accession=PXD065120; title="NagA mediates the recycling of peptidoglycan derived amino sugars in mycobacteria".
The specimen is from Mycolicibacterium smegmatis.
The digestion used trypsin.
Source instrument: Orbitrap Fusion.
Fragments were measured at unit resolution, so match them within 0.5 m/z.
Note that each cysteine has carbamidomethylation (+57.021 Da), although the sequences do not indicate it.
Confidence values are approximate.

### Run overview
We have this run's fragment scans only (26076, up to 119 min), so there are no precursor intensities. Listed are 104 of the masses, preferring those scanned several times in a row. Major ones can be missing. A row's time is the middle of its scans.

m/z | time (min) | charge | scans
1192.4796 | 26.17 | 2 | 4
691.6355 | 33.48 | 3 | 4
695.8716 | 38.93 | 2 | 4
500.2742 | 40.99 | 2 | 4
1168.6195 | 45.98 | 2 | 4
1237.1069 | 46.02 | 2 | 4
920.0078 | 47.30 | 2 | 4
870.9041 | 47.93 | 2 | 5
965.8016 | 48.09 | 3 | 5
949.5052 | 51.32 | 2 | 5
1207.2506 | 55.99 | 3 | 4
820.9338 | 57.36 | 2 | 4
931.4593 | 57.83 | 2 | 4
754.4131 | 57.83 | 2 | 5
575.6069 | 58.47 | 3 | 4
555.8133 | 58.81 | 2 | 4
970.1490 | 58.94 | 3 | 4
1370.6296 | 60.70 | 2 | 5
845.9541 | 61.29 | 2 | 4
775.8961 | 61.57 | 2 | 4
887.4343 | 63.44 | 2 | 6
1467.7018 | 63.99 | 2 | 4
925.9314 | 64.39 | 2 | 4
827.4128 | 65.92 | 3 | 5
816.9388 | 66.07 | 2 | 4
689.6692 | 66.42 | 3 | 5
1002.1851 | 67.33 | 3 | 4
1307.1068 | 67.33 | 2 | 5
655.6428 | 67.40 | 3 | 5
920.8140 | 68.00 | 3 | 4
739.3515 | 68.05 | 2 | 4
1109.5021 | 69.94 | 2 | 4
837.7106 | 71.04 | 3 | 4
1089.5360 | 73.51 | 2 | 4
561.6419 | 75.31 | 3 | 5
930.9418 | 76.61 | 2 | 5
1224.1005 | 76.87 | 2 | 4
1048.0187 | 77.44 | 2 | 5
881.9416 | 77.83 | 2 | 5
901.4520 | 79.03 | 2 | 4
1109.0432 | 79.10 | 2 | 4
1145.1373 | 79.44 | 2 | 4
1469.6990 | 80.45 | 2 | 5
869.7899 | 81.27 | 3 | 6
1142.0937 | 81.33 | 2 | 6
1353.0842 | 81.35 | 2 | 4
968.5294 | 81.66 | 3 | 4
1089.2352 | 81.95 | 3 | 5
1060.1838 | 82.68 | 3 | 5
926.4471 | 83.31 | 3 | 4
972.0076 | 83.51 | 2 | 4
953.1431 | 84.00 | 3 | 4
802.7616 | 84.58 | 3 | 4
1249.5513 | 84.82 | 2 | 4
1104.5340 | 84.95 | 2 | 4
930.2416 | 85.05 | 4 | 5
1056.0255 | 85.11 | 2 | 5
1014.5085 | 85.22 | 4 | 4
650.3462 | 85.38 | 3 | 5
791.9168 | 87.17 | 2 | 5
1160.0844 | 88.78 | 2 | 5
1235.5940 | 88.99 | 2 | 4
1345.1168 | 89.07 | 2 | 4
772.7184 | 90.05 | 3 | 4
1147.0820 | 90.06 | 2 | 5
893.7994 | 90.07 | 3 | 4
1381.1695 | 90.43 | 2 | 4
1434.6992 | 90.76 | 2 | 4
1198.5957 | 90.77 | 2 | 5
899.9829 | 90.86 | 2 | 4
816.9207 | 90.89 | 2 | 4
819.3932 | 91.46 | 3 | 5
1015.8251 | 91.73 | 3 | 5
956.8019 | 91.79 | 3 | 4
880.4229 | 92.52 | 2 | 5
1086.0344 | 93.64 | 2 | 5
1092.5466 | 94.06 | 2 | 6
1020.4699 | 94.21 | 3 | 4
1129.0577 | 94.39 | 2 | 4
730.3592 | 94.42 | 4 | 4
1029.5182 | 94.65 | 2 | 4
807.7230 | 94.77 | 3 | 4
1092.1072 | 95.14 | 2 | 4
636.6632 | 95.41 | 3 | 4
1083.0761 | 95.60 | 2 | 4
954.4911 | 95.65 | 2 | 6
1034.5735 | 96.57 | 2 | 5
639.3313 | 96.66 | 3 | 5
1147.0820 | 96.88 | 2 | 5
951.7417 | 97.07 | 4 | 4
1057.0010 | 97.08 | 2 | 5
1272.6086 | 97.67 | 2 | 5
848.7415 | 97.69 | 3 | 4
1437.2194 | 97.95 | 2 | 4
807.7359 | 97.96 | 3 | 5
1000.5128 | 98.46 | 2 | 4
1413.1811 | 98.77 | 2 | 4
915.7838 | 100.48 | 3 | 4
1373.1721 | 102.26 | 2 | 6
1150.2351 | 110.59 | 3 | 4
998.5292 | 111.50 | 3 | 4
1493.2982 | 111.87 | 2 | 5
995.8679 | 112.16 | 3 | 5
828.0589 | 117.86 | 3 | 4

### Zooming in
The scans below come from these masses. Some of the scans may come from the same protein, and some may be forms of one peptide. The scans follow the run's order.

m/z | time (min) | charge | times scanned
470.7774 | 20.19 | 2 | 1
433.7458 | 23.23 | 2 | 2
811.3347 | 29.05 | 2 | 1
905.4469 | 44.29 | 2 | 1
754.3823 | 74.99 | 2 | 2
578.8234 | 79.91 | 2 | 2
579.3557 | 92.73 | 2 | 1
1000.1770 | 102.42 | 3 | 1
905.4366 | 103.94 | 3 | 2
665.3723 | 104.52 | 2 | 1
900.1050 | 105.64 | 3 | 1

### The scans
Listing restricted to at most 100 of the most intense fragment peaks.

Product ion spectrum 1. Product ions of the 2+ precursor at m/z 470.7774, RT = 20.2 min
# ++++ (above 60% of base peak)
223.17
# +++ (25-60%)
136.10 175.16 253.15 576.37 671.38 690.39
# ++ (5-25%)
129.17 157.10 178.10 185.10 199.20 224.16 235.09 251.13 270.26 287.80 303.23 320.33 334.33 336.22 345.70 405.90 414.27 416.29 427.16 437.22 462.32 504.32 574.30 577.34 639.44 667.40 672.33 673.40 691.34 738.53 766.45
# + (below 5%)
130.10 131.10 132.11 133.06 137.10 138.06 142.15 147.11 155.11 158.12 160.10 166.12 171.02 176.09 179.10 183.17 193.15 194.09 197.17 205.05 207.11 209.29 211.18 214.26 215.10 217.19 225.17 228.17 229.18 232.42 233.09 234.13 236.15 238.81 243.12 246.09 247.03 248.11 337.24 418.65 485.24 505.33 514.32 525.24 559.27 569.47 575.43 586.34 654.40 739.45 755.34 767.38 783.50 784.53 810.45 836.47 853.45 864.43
Match: LRPHYVR [near certain, 99%]
Source protein: Cyclopropane-fatty-acyl-phospholipid synthase 1 (MSMEG_1205, A0QRQ9)
Peak labels: immonium Y (136.10), y1-H2O+ (157.10), y1+ (175.16), b2-NH3+ (253.15), b2+ (270.26), b5++ (334.33), y5++ (336.22), y3+ (437.22), b4+ (504.32), b4+ isotope (505.33), y4+ (574.30), y4+ isotope (575.43), a5+ (639.44), y5-NH3+ (654.40), b5+ (667.40), y5+ (671.38), y5+ isotope (672.33), a6+ (738.53), b6+ (766.45), b6+ isotope (767.38)

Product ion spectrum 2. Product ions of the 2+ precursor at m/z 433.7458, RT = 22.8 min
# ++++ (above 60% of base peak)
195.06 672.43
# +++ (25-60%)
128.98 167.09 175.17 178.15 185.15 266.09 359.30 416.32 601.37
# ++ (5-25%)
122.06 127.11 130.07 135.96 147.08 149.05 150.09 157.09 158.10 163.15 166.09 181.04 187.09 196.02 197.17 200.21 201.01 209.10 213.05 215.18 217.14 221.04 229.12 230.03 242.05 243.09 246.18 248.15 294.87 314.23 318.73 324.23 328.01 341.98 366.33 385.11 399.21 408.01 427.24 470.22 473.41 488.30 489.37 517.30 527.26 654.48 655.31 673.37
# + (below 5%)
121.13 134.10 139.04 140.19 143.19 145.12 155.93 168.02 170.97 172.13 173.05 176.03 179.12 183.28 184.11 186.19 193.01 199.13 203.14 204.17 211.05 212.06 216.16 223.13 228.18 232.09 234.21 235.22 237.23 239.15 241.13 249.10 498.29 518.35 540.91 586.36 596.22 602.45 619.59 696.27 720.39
Match: GHAIEIAR [near certain, 99%]
Source protein: Diacylglycerol kinase catalytic region (MSMEI_1879, I7G5B6)
Peak labels: y1-H2O+ (157.09), a2+ (167.09), y1+ (175.17), b2+ (195.06), y2-H2O+ (228.18), y2-NH3+ (229.12), y2+ (246.18), b3-H2O+ (248.15), b3+ (266.09), y3+ (359.30), y4+ (488.30), y4+ isotope (489.37), y5+ (601.37), y5+ isotope (602.45), y6+ (672.43), y6+ isotope (673.37)

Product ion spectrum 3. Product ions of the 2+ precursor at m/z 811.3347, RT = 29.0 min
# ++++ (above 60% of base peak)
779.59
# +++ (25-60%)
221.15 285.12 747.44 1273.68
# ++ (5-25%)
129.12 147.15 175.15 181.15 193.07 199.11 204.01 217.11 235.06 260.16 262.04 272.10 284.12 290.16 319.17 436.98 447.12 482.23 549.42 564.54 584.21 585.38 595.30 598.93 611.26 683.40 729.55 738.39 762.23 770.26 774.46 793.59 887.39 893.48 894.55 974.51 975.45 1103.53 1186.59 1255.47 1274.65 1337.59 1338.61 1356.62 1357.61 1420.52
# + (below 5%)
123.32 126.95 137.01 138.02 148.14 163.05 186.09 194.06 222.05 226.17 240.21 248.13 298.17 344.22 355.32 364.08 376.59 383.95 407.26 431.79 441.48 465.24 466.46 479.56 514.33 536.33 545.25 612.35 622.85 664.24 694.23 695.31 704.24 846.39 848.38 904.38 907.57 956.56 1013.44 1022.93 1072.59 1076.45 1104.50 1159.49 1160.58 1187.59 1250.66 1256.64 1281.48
Match: HM[+15.9949]SM[+15.9949]ESLYEYGSR [very likely, 90%]
Source protein: Polysaccharide deacetylase family protein (MSMEG_5728, A0R473)
Peak labels: y1+ (175.15), b2+ (285.12), y3+ (319.17), a3+ (344.22), y4-NH3+ (465.24), y4+ (482.23), y5+ (611.26), y5+ isotope (612.35), y6+ (774.46), b7+ (848.38), y7+ (887.39), y8-H2O+ (956.56), y8+ (974.51), y8+ isotope (975.45), y9+ (1103.53), y9+ isotope (1104.50), y10+ (1250.66), y11+ (1337.59), y11+ isotope (1338.61)

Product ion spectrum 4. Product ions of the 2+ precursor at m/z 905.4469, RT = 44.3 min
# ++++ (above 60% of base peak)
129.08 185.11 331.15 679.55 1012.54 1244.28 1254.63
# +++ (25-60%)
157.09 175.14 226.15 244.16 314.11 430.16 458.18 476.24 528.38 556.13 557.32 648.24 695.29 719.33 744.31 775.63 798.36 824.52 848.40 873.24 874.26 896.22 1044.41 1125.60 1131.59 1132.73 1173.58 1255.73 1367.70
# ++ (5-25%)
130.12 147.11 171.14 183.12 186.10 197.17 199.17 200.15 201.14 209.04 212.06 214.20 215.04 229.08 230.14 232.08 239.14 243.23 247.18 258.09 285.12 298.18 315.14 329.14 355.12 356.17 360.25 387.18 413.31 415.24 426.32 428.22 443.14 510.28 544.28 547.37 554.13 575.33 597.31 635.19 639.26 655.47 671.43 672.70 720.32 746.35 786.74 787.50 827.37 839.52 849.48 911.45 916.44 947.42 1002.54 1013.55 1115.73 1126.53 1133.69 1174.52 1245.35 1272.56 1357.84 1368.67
Match: KDQAIEITSEEVYER [near certain, 99%]
Source protein: Cyclopropane-fatty-acyl-phospholipid synthase 1 (MSMEG_1205, A0QRQ9)
Peak labels: y1-H2O+ (157.09), y1+ (175.14), b2-H2O+ (226.15), b2+ (244.16), b3-NH3+ (355.12), a4+ (415.24), b4-NH3+ (426.32), b4+ (443.14), a5+ (528.38), y5+ (695.29), y6+ (824.52), y7+ (911.45), y8+ (1012.54), y8+ isotope (1013.55), b10+ (1115.73), y9+ (1125.60), y9+ isotope (1126.53), y10+ (1254.63), y10+ isotope (1255.73), y11+ (1367.70), y11+ isotope (1368.67)

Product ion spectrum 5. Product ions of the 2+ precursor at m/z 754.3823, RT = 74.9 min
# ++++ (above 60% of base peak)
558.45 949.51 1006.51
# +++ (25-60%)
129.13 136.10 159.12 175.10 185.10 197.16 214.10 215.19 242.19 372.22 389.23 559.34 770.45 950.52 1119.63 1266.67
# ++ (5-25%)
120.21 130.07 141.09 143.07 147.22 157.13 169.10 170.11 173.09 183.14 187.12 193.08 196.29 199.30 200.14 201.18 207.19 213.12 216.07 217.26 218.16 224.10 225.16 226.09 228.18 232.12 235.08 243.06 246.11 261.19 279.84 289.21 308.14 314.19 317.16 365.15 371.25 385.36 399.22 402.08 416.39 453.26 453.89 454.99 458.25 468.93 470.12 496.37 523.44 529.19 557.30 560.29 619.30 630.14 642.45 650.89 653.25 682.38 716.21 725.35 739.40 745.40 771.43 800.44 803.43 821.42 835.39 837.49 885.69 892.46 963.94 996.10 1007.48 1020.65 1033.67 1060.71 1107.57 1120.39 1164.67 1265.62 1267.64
Match: ELTGSAPLGWYTGR [near certain, 99%]
Source protein: Polysaccharide deacetylase family protein (MSMEG_5728, A0R473)
Peak labels: immonium Y (136.10), y1-H2O+ (157.13), immonium W (159.12), y1+ (175.10), y2-H2O+ (214.10), a2+ (215.19), y2+ (232.12), b5-H2O+ (470.12), y4+ (496.37), y5+ (682.38), y6+ (739.40), prec-H2O++ (745.40), y8+ (949.51), y8+ isotope (950.52), y9+ (1020.65), y10+ (1107.57), y11+ (1164.67), y12+ (1265.62)

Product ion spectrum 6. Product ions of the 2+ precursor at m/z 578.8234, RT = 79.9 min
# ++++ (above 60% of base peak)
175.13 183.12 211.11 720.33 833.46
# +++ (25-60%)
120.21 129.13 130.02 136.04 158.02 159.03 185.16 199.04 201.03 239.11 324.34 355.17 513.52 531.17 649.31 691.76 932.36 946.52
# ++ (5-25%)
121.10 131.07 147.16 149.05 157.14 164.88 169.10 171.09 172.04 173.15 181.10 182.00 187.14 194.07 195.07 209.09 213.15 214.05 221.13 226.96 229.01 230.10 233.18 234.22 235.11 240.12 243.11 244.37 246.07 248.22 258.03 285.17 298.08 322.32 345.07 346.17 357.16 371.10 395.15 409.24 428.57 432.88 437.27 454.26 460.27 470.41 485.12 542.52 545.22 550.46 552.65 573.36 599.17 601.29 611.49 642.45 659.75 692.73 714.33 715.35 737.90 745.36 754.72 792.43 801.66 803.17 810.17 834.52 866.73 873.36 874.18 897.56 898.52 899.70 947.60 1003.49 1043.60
Match: IPLIAMVEDR [near certain, 99%]
Source protein: Cyclopropane-fatty-acyl-phospholipid synthase 1 (MSMEG_1205, A0QRQ9)
Peak labels: y1-H2O+ (157.14), y1+ (175.13), a2+ (183.12), b2+ (211.11), b3+ (324.34), b4+ (437.27), y5+ (649.31), y6+ (720.33), y7+ (833.46), y7+ isotope (834.52), y8+ (946.52), y8+ isotope (947.60), y9+ (1043.60)

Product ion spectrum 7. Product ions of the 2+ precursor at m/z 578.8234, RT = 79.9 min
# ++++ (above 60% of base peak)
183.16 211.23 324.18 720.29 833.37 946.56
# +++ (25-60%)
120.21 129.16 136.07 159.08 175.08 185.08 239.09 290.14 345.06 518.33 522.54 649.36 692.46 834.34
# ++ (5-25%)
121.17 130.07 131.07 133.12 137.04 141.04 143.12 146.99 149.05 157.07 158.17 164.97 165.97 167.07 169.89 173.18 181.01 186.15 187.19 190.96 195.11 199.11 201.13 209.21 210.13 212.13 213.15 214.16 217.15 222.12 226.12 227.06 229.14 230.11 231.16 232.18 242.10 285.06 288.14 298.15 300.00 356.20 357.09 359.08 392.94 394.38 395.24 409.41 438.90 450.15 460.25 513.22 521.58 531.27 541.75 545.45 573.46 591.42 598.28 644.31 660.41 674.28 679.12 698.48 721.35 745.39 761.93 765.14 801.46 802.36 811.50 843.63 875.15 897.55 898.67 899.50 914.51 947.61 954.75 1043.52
The same precursor as scan 6 and at about the same time. Shared peaks include that scan's b2+, b3+, y1+, y5+, y6+, y7+, y8+ and y9+.
Match: IPLIAMVEDR [near certain, 99%]
Source protein: Cyclopropane-fatty-acyl-phospholipid synthase 1 (MSMEG_1205, A0QRQ9)
Peak labels: y1-H2O+ (157.07), y1+ (175.08), a2+ (183.16), b2+ (211.23), y2+ (290.14), b3+ (324.18), y4+ (518.33), y9++ (522.54), y5+ (649.36), y6+ (720.29), y6+ isotope (721.35), y7+ (833.37), y7+ isotope (834.34), y8+ (946.56), y8+ isotope (947.61), y9+ (1043.52)

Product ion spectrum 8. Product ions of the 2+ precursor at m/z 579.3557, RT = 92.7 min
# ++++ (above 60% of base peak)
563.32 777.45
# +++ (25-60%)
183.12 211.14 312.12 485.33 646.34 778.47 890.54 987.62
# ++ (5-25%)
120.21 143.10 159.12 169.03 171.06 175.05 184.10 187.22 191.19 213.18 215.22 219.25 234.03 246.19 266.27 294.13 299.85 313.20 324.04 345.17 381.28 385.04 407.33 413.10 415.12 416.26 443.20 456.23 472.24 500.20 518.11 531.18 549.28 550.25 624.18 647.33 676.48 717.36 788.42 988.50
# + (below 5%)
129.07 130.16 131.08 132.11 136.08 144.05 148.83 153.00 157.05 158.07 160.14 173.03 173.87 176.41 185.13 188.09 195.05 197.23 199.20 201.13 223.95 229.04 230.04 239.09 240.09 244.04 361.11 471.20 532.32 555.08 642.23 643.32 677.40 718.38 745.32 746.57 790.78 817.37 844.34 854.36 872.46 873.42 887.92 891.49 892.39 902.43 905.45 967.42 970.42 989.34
Match: GIPLTIFAVAR [near certain, 99%]
Source protein: Polysaccharide deacetylase family protein (MSMEG_5728, A0R473)
Peak labels: immonium F (120.21), a2+ (143.10), b2-H2O+ (153.00), y1-H2O+ (157.05), b2+ (171.06), y1+ (175.05), y2+ (246.19), y3+ (345.17), b4+ (381.28), y4+ (416.26), y9-H2O++ (485.33), y5+ (563.32), y6+ (676.48), y6+ isotope (677.40), y7+ (777.45), y7+ isotope (778.47), y8-H2O+ (872.46), y8+ (890.54), y8+ isotope (891.49), y9+ (987.62), y9+ isotope (988.50)

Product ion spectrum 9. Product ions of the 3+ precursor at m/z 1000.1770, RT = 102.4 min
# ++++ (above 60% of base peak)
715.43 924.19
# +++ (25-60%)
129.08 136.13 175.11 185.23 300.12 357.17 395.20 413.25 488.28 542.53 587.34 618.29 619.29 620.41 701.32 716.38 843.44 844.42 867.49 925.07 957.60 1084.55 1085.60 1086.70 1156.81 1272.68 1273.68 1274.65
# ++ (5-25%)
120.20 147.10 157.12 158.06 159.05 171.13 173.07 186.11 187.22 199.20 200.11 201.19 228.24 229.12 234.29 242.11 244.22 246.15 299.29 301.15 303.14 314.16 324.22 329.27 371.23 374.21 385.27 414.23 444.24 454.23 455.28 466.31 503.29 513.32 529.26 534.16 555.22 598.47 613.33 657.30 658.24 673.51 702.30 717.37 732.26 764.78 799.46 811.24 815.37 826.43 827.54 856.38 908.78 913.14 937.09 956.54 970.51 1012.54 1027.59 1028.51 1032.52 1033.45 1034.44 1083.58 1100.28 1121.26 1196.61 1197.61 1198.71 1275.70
Match: SGDIRPGDDVAIFGIGGVGMGALQGAVNAGAR [near certain, 99%]
Source protein: alcohol dehydrogenase (MSMEG_5866, A0R4K5)
Peak labels: immonium F (120.20), y1-H2O+ (157.12), y1+ (175.11), b3-H2O+ (242.11), y2+ (246.15), y3+ (303.14), y4-NH3+ (357.17), y4+ (374.21), y5+ (488.28), b5+ (529.26), y6+ (587.34), y8+ (715.43), y8+ isotope (716.38), y9-NH3+ (826.43), y9+ (843.44), y10+ (956.54), b10+ (1012.54), y11+ (1027.59), b11+ (1083.58), y12+ (1084.55), b12+ (1196.61), y13-H2O+ or b26-H2O++ (1197.61), y14+ (1272.68)

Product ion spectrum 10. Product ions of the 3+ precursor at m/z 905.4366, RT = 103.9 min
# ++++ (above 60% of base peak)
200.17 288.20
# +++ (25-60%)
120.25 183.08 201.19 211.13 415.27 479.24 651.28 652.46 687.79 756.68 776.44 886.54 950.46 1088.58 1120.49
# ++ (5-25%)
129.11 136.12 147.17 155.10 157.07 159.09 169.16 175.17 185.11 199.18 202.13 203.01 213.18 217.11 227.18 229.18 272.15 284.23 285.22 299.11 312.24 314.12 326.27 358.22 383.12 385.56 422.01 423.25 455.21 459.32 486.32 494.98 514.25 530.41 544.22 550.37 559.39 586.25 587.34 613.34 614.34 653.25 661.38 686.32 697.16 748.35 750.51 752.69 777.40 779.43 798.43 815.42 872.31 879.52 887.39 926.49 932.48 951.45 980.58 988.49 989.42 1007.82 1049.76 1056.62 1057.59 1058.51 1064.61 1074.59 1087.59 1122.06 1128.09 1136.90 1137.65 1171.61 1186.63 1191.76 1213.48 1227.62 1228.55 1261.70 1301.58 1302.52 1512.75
Match: FGATHVYPDVFSAMAGIAEVTAGGM[+15.9949]AK [near certain, 99%]
Source protein: alcohol dehydrogenase (MSMEG_5866, A0R4K5)
Peak labels: immonium F (120.25), y1-H2O+ (129.11), immonium Y (136.12), y1+ (147.17), y3++ (183.08), y2-H2O+ (200.17), y7++ (326.27), y5+ (479.24), b9++ (494.98), b5+ (514.25), b10++ (544.22), y6+ (550.37), b6+ (613.34), y7+ (651.28), b12++ (661.38), b13-H2O++ (687.79), b13++ or y15++ (697.16), y8+ (750.51), b7+ (776.44), b7+ isotope (777.40), y9+ (879.52), y10-H2O+ (932.48), y10+ (950.46), y10+ isotope (951.45), b9+ (988.49), b9+ isotope (989.42), b10+ (1087.59), y12+ (1120.49), y13+ (1191.76)

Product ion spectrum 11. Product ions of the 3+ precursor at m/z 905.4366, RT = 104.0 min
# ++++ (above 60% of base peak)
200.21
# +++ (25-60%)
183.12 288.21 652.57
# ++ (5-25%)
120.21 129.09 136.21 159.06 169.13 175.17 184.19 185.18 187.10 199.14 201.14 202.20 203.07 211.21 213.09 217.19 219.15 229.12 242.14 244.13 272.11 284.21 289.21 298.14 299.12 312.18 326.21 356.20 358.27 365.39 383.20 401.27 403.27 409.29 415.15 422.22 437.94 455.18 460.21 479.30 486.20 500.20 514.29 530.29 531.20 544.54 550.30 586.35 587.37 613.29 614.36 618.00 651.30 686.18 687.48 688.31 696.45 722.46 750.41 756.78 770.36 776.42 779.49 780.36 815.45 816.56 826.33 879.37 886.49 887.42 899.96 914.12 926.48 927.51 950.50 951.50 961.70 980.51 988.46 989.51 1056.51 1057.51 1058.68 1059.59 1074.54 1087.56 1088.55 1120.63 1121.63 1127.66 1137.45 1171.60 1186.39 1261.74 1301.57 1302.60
Same precursor as scan 10 and at about the same time. The peaks in common include scan 10's y5+, y6+, y7+, y7++, y8+, y9+, y10+ and y12+.
Match: FGATHVYPDVFSAMAGIAEVTAGGM[+15.9949]AK [near certain, 99%]
Source protein: alcohol dehydrogenase (MSMEG_5866, A0R4K5)
Peak labels: y1-H2O+ (129.09), immonium Y (136.21), y3++ (183.12), b2-H2O+ (187.10), y2-H2O+ (200.21), y7++ (326.21), y3+ (365.39), y4+ (422.22), y5+ (479.30), b5+ (514.29), b10++ (544.54), y6+ (550.30), b6+ (613.29), b11++ (618.00), y7+ (651.30), y8+ (750.41), b7+ (776.42), b16++ (826.33), y9+ (879.37), y10+ (950.50), y10+ isotope (951.50), b9+ (988.46), b9+ isotope (989.51), b10+ (1087.56), b10+ isotope (1088.55), y12+ (1120.63), y12+ isotope (1121.63)

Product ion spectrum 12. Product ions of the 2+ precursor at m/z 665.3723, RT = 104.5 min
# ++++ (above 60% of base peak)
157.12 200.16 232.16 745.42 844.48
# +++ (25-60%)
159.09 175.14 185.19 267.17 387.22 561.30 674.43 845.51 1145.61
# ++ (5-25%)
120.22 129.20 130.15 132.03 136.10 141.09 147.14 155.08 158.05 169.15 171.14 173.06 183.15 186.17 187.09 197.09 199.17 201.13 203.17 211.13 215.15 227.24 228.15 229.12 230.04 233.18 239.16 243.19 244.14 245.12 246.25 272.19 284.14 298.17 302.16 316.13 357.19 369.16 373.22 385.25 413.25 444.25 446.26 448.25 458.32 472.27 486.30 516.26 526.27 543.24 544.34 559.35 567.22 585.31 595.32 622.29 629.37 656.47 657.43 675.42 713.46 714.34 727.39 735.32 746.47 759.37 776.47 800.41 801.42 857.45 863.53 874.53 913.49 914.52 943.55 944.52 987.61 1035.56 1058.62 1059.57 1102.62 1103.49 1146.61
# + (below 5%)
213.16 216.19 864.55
Match: ALSDVVALITDGR [near certain, 99%]
Source protein: Oxidoreductase (MSMEG_6747, A0R717)
Peak labels: a2+ (157.12), y1+ (175.14), b2+ (185.19), y2-NH3+ (215.15), y2+ (232.16), a3+ (244.14), b3+ (272.19), b4-H2O+ (369.16), y7++ (373.22), b4+ (387.22), y4+ (448.25), a5+ (458.32), y9++ (472.27), b5+ (486.30), y5+ (561.30), b6-H2O+ (567.22), b6+ (585.31), y6+ (674.43), y6+ isotope (675.42), y7-H2O+ (727.39), y7+ (745.42), y7+ isotope (746.47), y8+ (844.48), y8+ isotope (845.51), y9+ (943.55), y9+ isotope (944.52), y10+ (1058.62), y10+ isotope (1059.57), y11+ (1145.61), y11+ isotope (1146.61)

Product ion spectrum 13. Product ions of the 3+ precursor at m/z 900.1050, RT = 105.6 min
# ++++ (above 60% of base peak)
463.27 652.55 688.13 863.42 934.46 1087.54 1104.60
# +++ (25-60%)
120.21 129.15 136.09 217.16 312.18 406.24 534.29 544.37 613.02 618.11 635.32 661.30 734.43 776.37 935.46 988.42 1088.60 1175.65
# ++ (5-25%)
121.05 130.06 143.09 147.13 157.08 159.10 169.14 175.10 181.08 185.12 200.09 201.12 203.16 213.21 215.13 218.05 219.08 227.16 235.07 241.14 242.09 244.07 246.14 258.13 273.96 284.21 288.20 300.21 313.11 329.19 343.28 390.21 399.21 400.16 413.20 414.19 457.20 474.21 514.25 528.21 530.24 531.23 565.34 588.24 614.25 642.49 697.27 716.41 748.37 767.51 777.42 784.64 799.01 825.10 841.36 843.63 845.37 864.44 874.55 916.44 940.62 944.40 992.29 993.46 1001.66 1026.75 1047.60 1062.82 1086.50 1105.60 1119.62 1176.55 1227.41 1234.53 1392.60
Compared with scan 10, the neutral mass is about 15.99 Da lighter. Recurring here: scan 10's b5+, b7+, b9+, b10+, b10++, b12++ and y1+. Moved by the same mass, divided by the ion's charge: scan 10's y3++ to 175.10, y5+ to 463.27, y6+ to 534.29, y7+ to 635.32, y8+ to 734.43.
Match: FGATHVYPDVFSAMAGIAEVTAGGMAK [near certain, 99%]
Source protein: alcohol dehydrogenase (MSMEG_5866, A0R4K5)
Peak labels: immonium F (120.21), y1-H2O+ (129.15), immonium Y (136.09), y1+ (147.13), y3++ (175.10), y4+ (406.24), y5+ (463.27), b5+ (514.25), y6+ (534.29), b10++ (544.37), y13++ (588.24), b11++ (618.11), y7+ (635.32), b12++ (661.30), y8-H2O+ (716.41), y8+ (734.43), a7+ (748.37), b7+ (776.37), b7+ isotope (777.42), y9+ (863.42), y9+ isotope (864.44), y10-H2O+ (916.44), y10+ (934.46), y10+ isotope (935.46), b9+ (988.42), y11+ (1047.60), b10+ (1087.54), b10+ isotope (1088.60), y12+ (1104.60), y12+ isotope (1105.60), y13+ or b24++ (1175.65), b11+ (1234.53), b13+ (1392.60)

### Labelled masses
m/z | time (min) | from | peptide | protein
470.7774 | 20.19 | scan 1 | LRPHYVR | Cyclopropane-fatty-acyl-phospholipid synthase 1 (A0QRQ9)
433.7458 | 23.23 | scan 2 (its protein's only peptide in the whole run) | GHAIEIAR | Diacylglycerol kinase catalytic region (I7G5B6) (rests on one peptide)
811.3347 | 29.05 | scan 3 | HM[+15.9949]SM[+15.9949]ESLYEYGSR | Polysaccharide deacetylase family protein (A0R473)
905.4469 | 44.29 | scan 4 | KDQAIEITSEEVYER | Cyclopropane-fatty-acyl-phospholipid synthase 1 (A0QRQ9)
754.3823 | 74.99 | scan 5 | ELTGSAPLGWYTGR | Polysaccharide deacetylase family protein (A0R473)
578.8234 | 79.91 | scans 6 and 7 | IPLIAMVEDR | Cyclopropane-fatty-acyl-phospholipid synthase 1 (A0QRQ9)
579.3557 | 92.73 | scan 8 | GIPLTIFAVAR | Polysaccharide deacetylase family protein (A0R473)
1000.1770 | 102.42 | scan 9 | SGDIRPGDDVAIFGIGGVGMGALQGAVNAGAR | alcohol dehydrogenase (A0R4K5)
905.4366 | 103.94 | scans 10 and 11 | FGATHVYPDVFSAMAGIAEVTAGGM[+15.9949]AK | alcohol dehydrogenase (A0R4K5)
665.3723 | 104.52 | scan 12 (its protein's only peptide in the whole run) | ALSDVVALITDGR | Oxidoreductase (A0R717) (rests on one peptide)
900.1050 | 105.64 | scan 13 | FGATHVYPDVFSAMAGIAEVTAGGMAK | alcohol dehydrogenase (A0R4K5)

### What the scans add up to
- Scans 1, 4, 6 and 7: 3 peptides of Cyclopropane-fatty-acyl-phospholipid synthase 1 (MSMEG_1205, A0QRQ9). These scans cover residues 222-231, 245-251 and 264-278 of its 307 residues.
- Scans 3, 5 and 8: 3 peptides of Polysaccharide deacetylase family protein (MSMEG_5728, A0R473). These scans cover residues 65-77, 91-101 and 151-164 of its 299 residues.
- Scans 9, 10, 11 and 13: 2 peptides of alcohol dehydrogenase (MSMEG_5866, A0R4K5). These scans cover residues 181-212 and 230-256 of its 375 residues.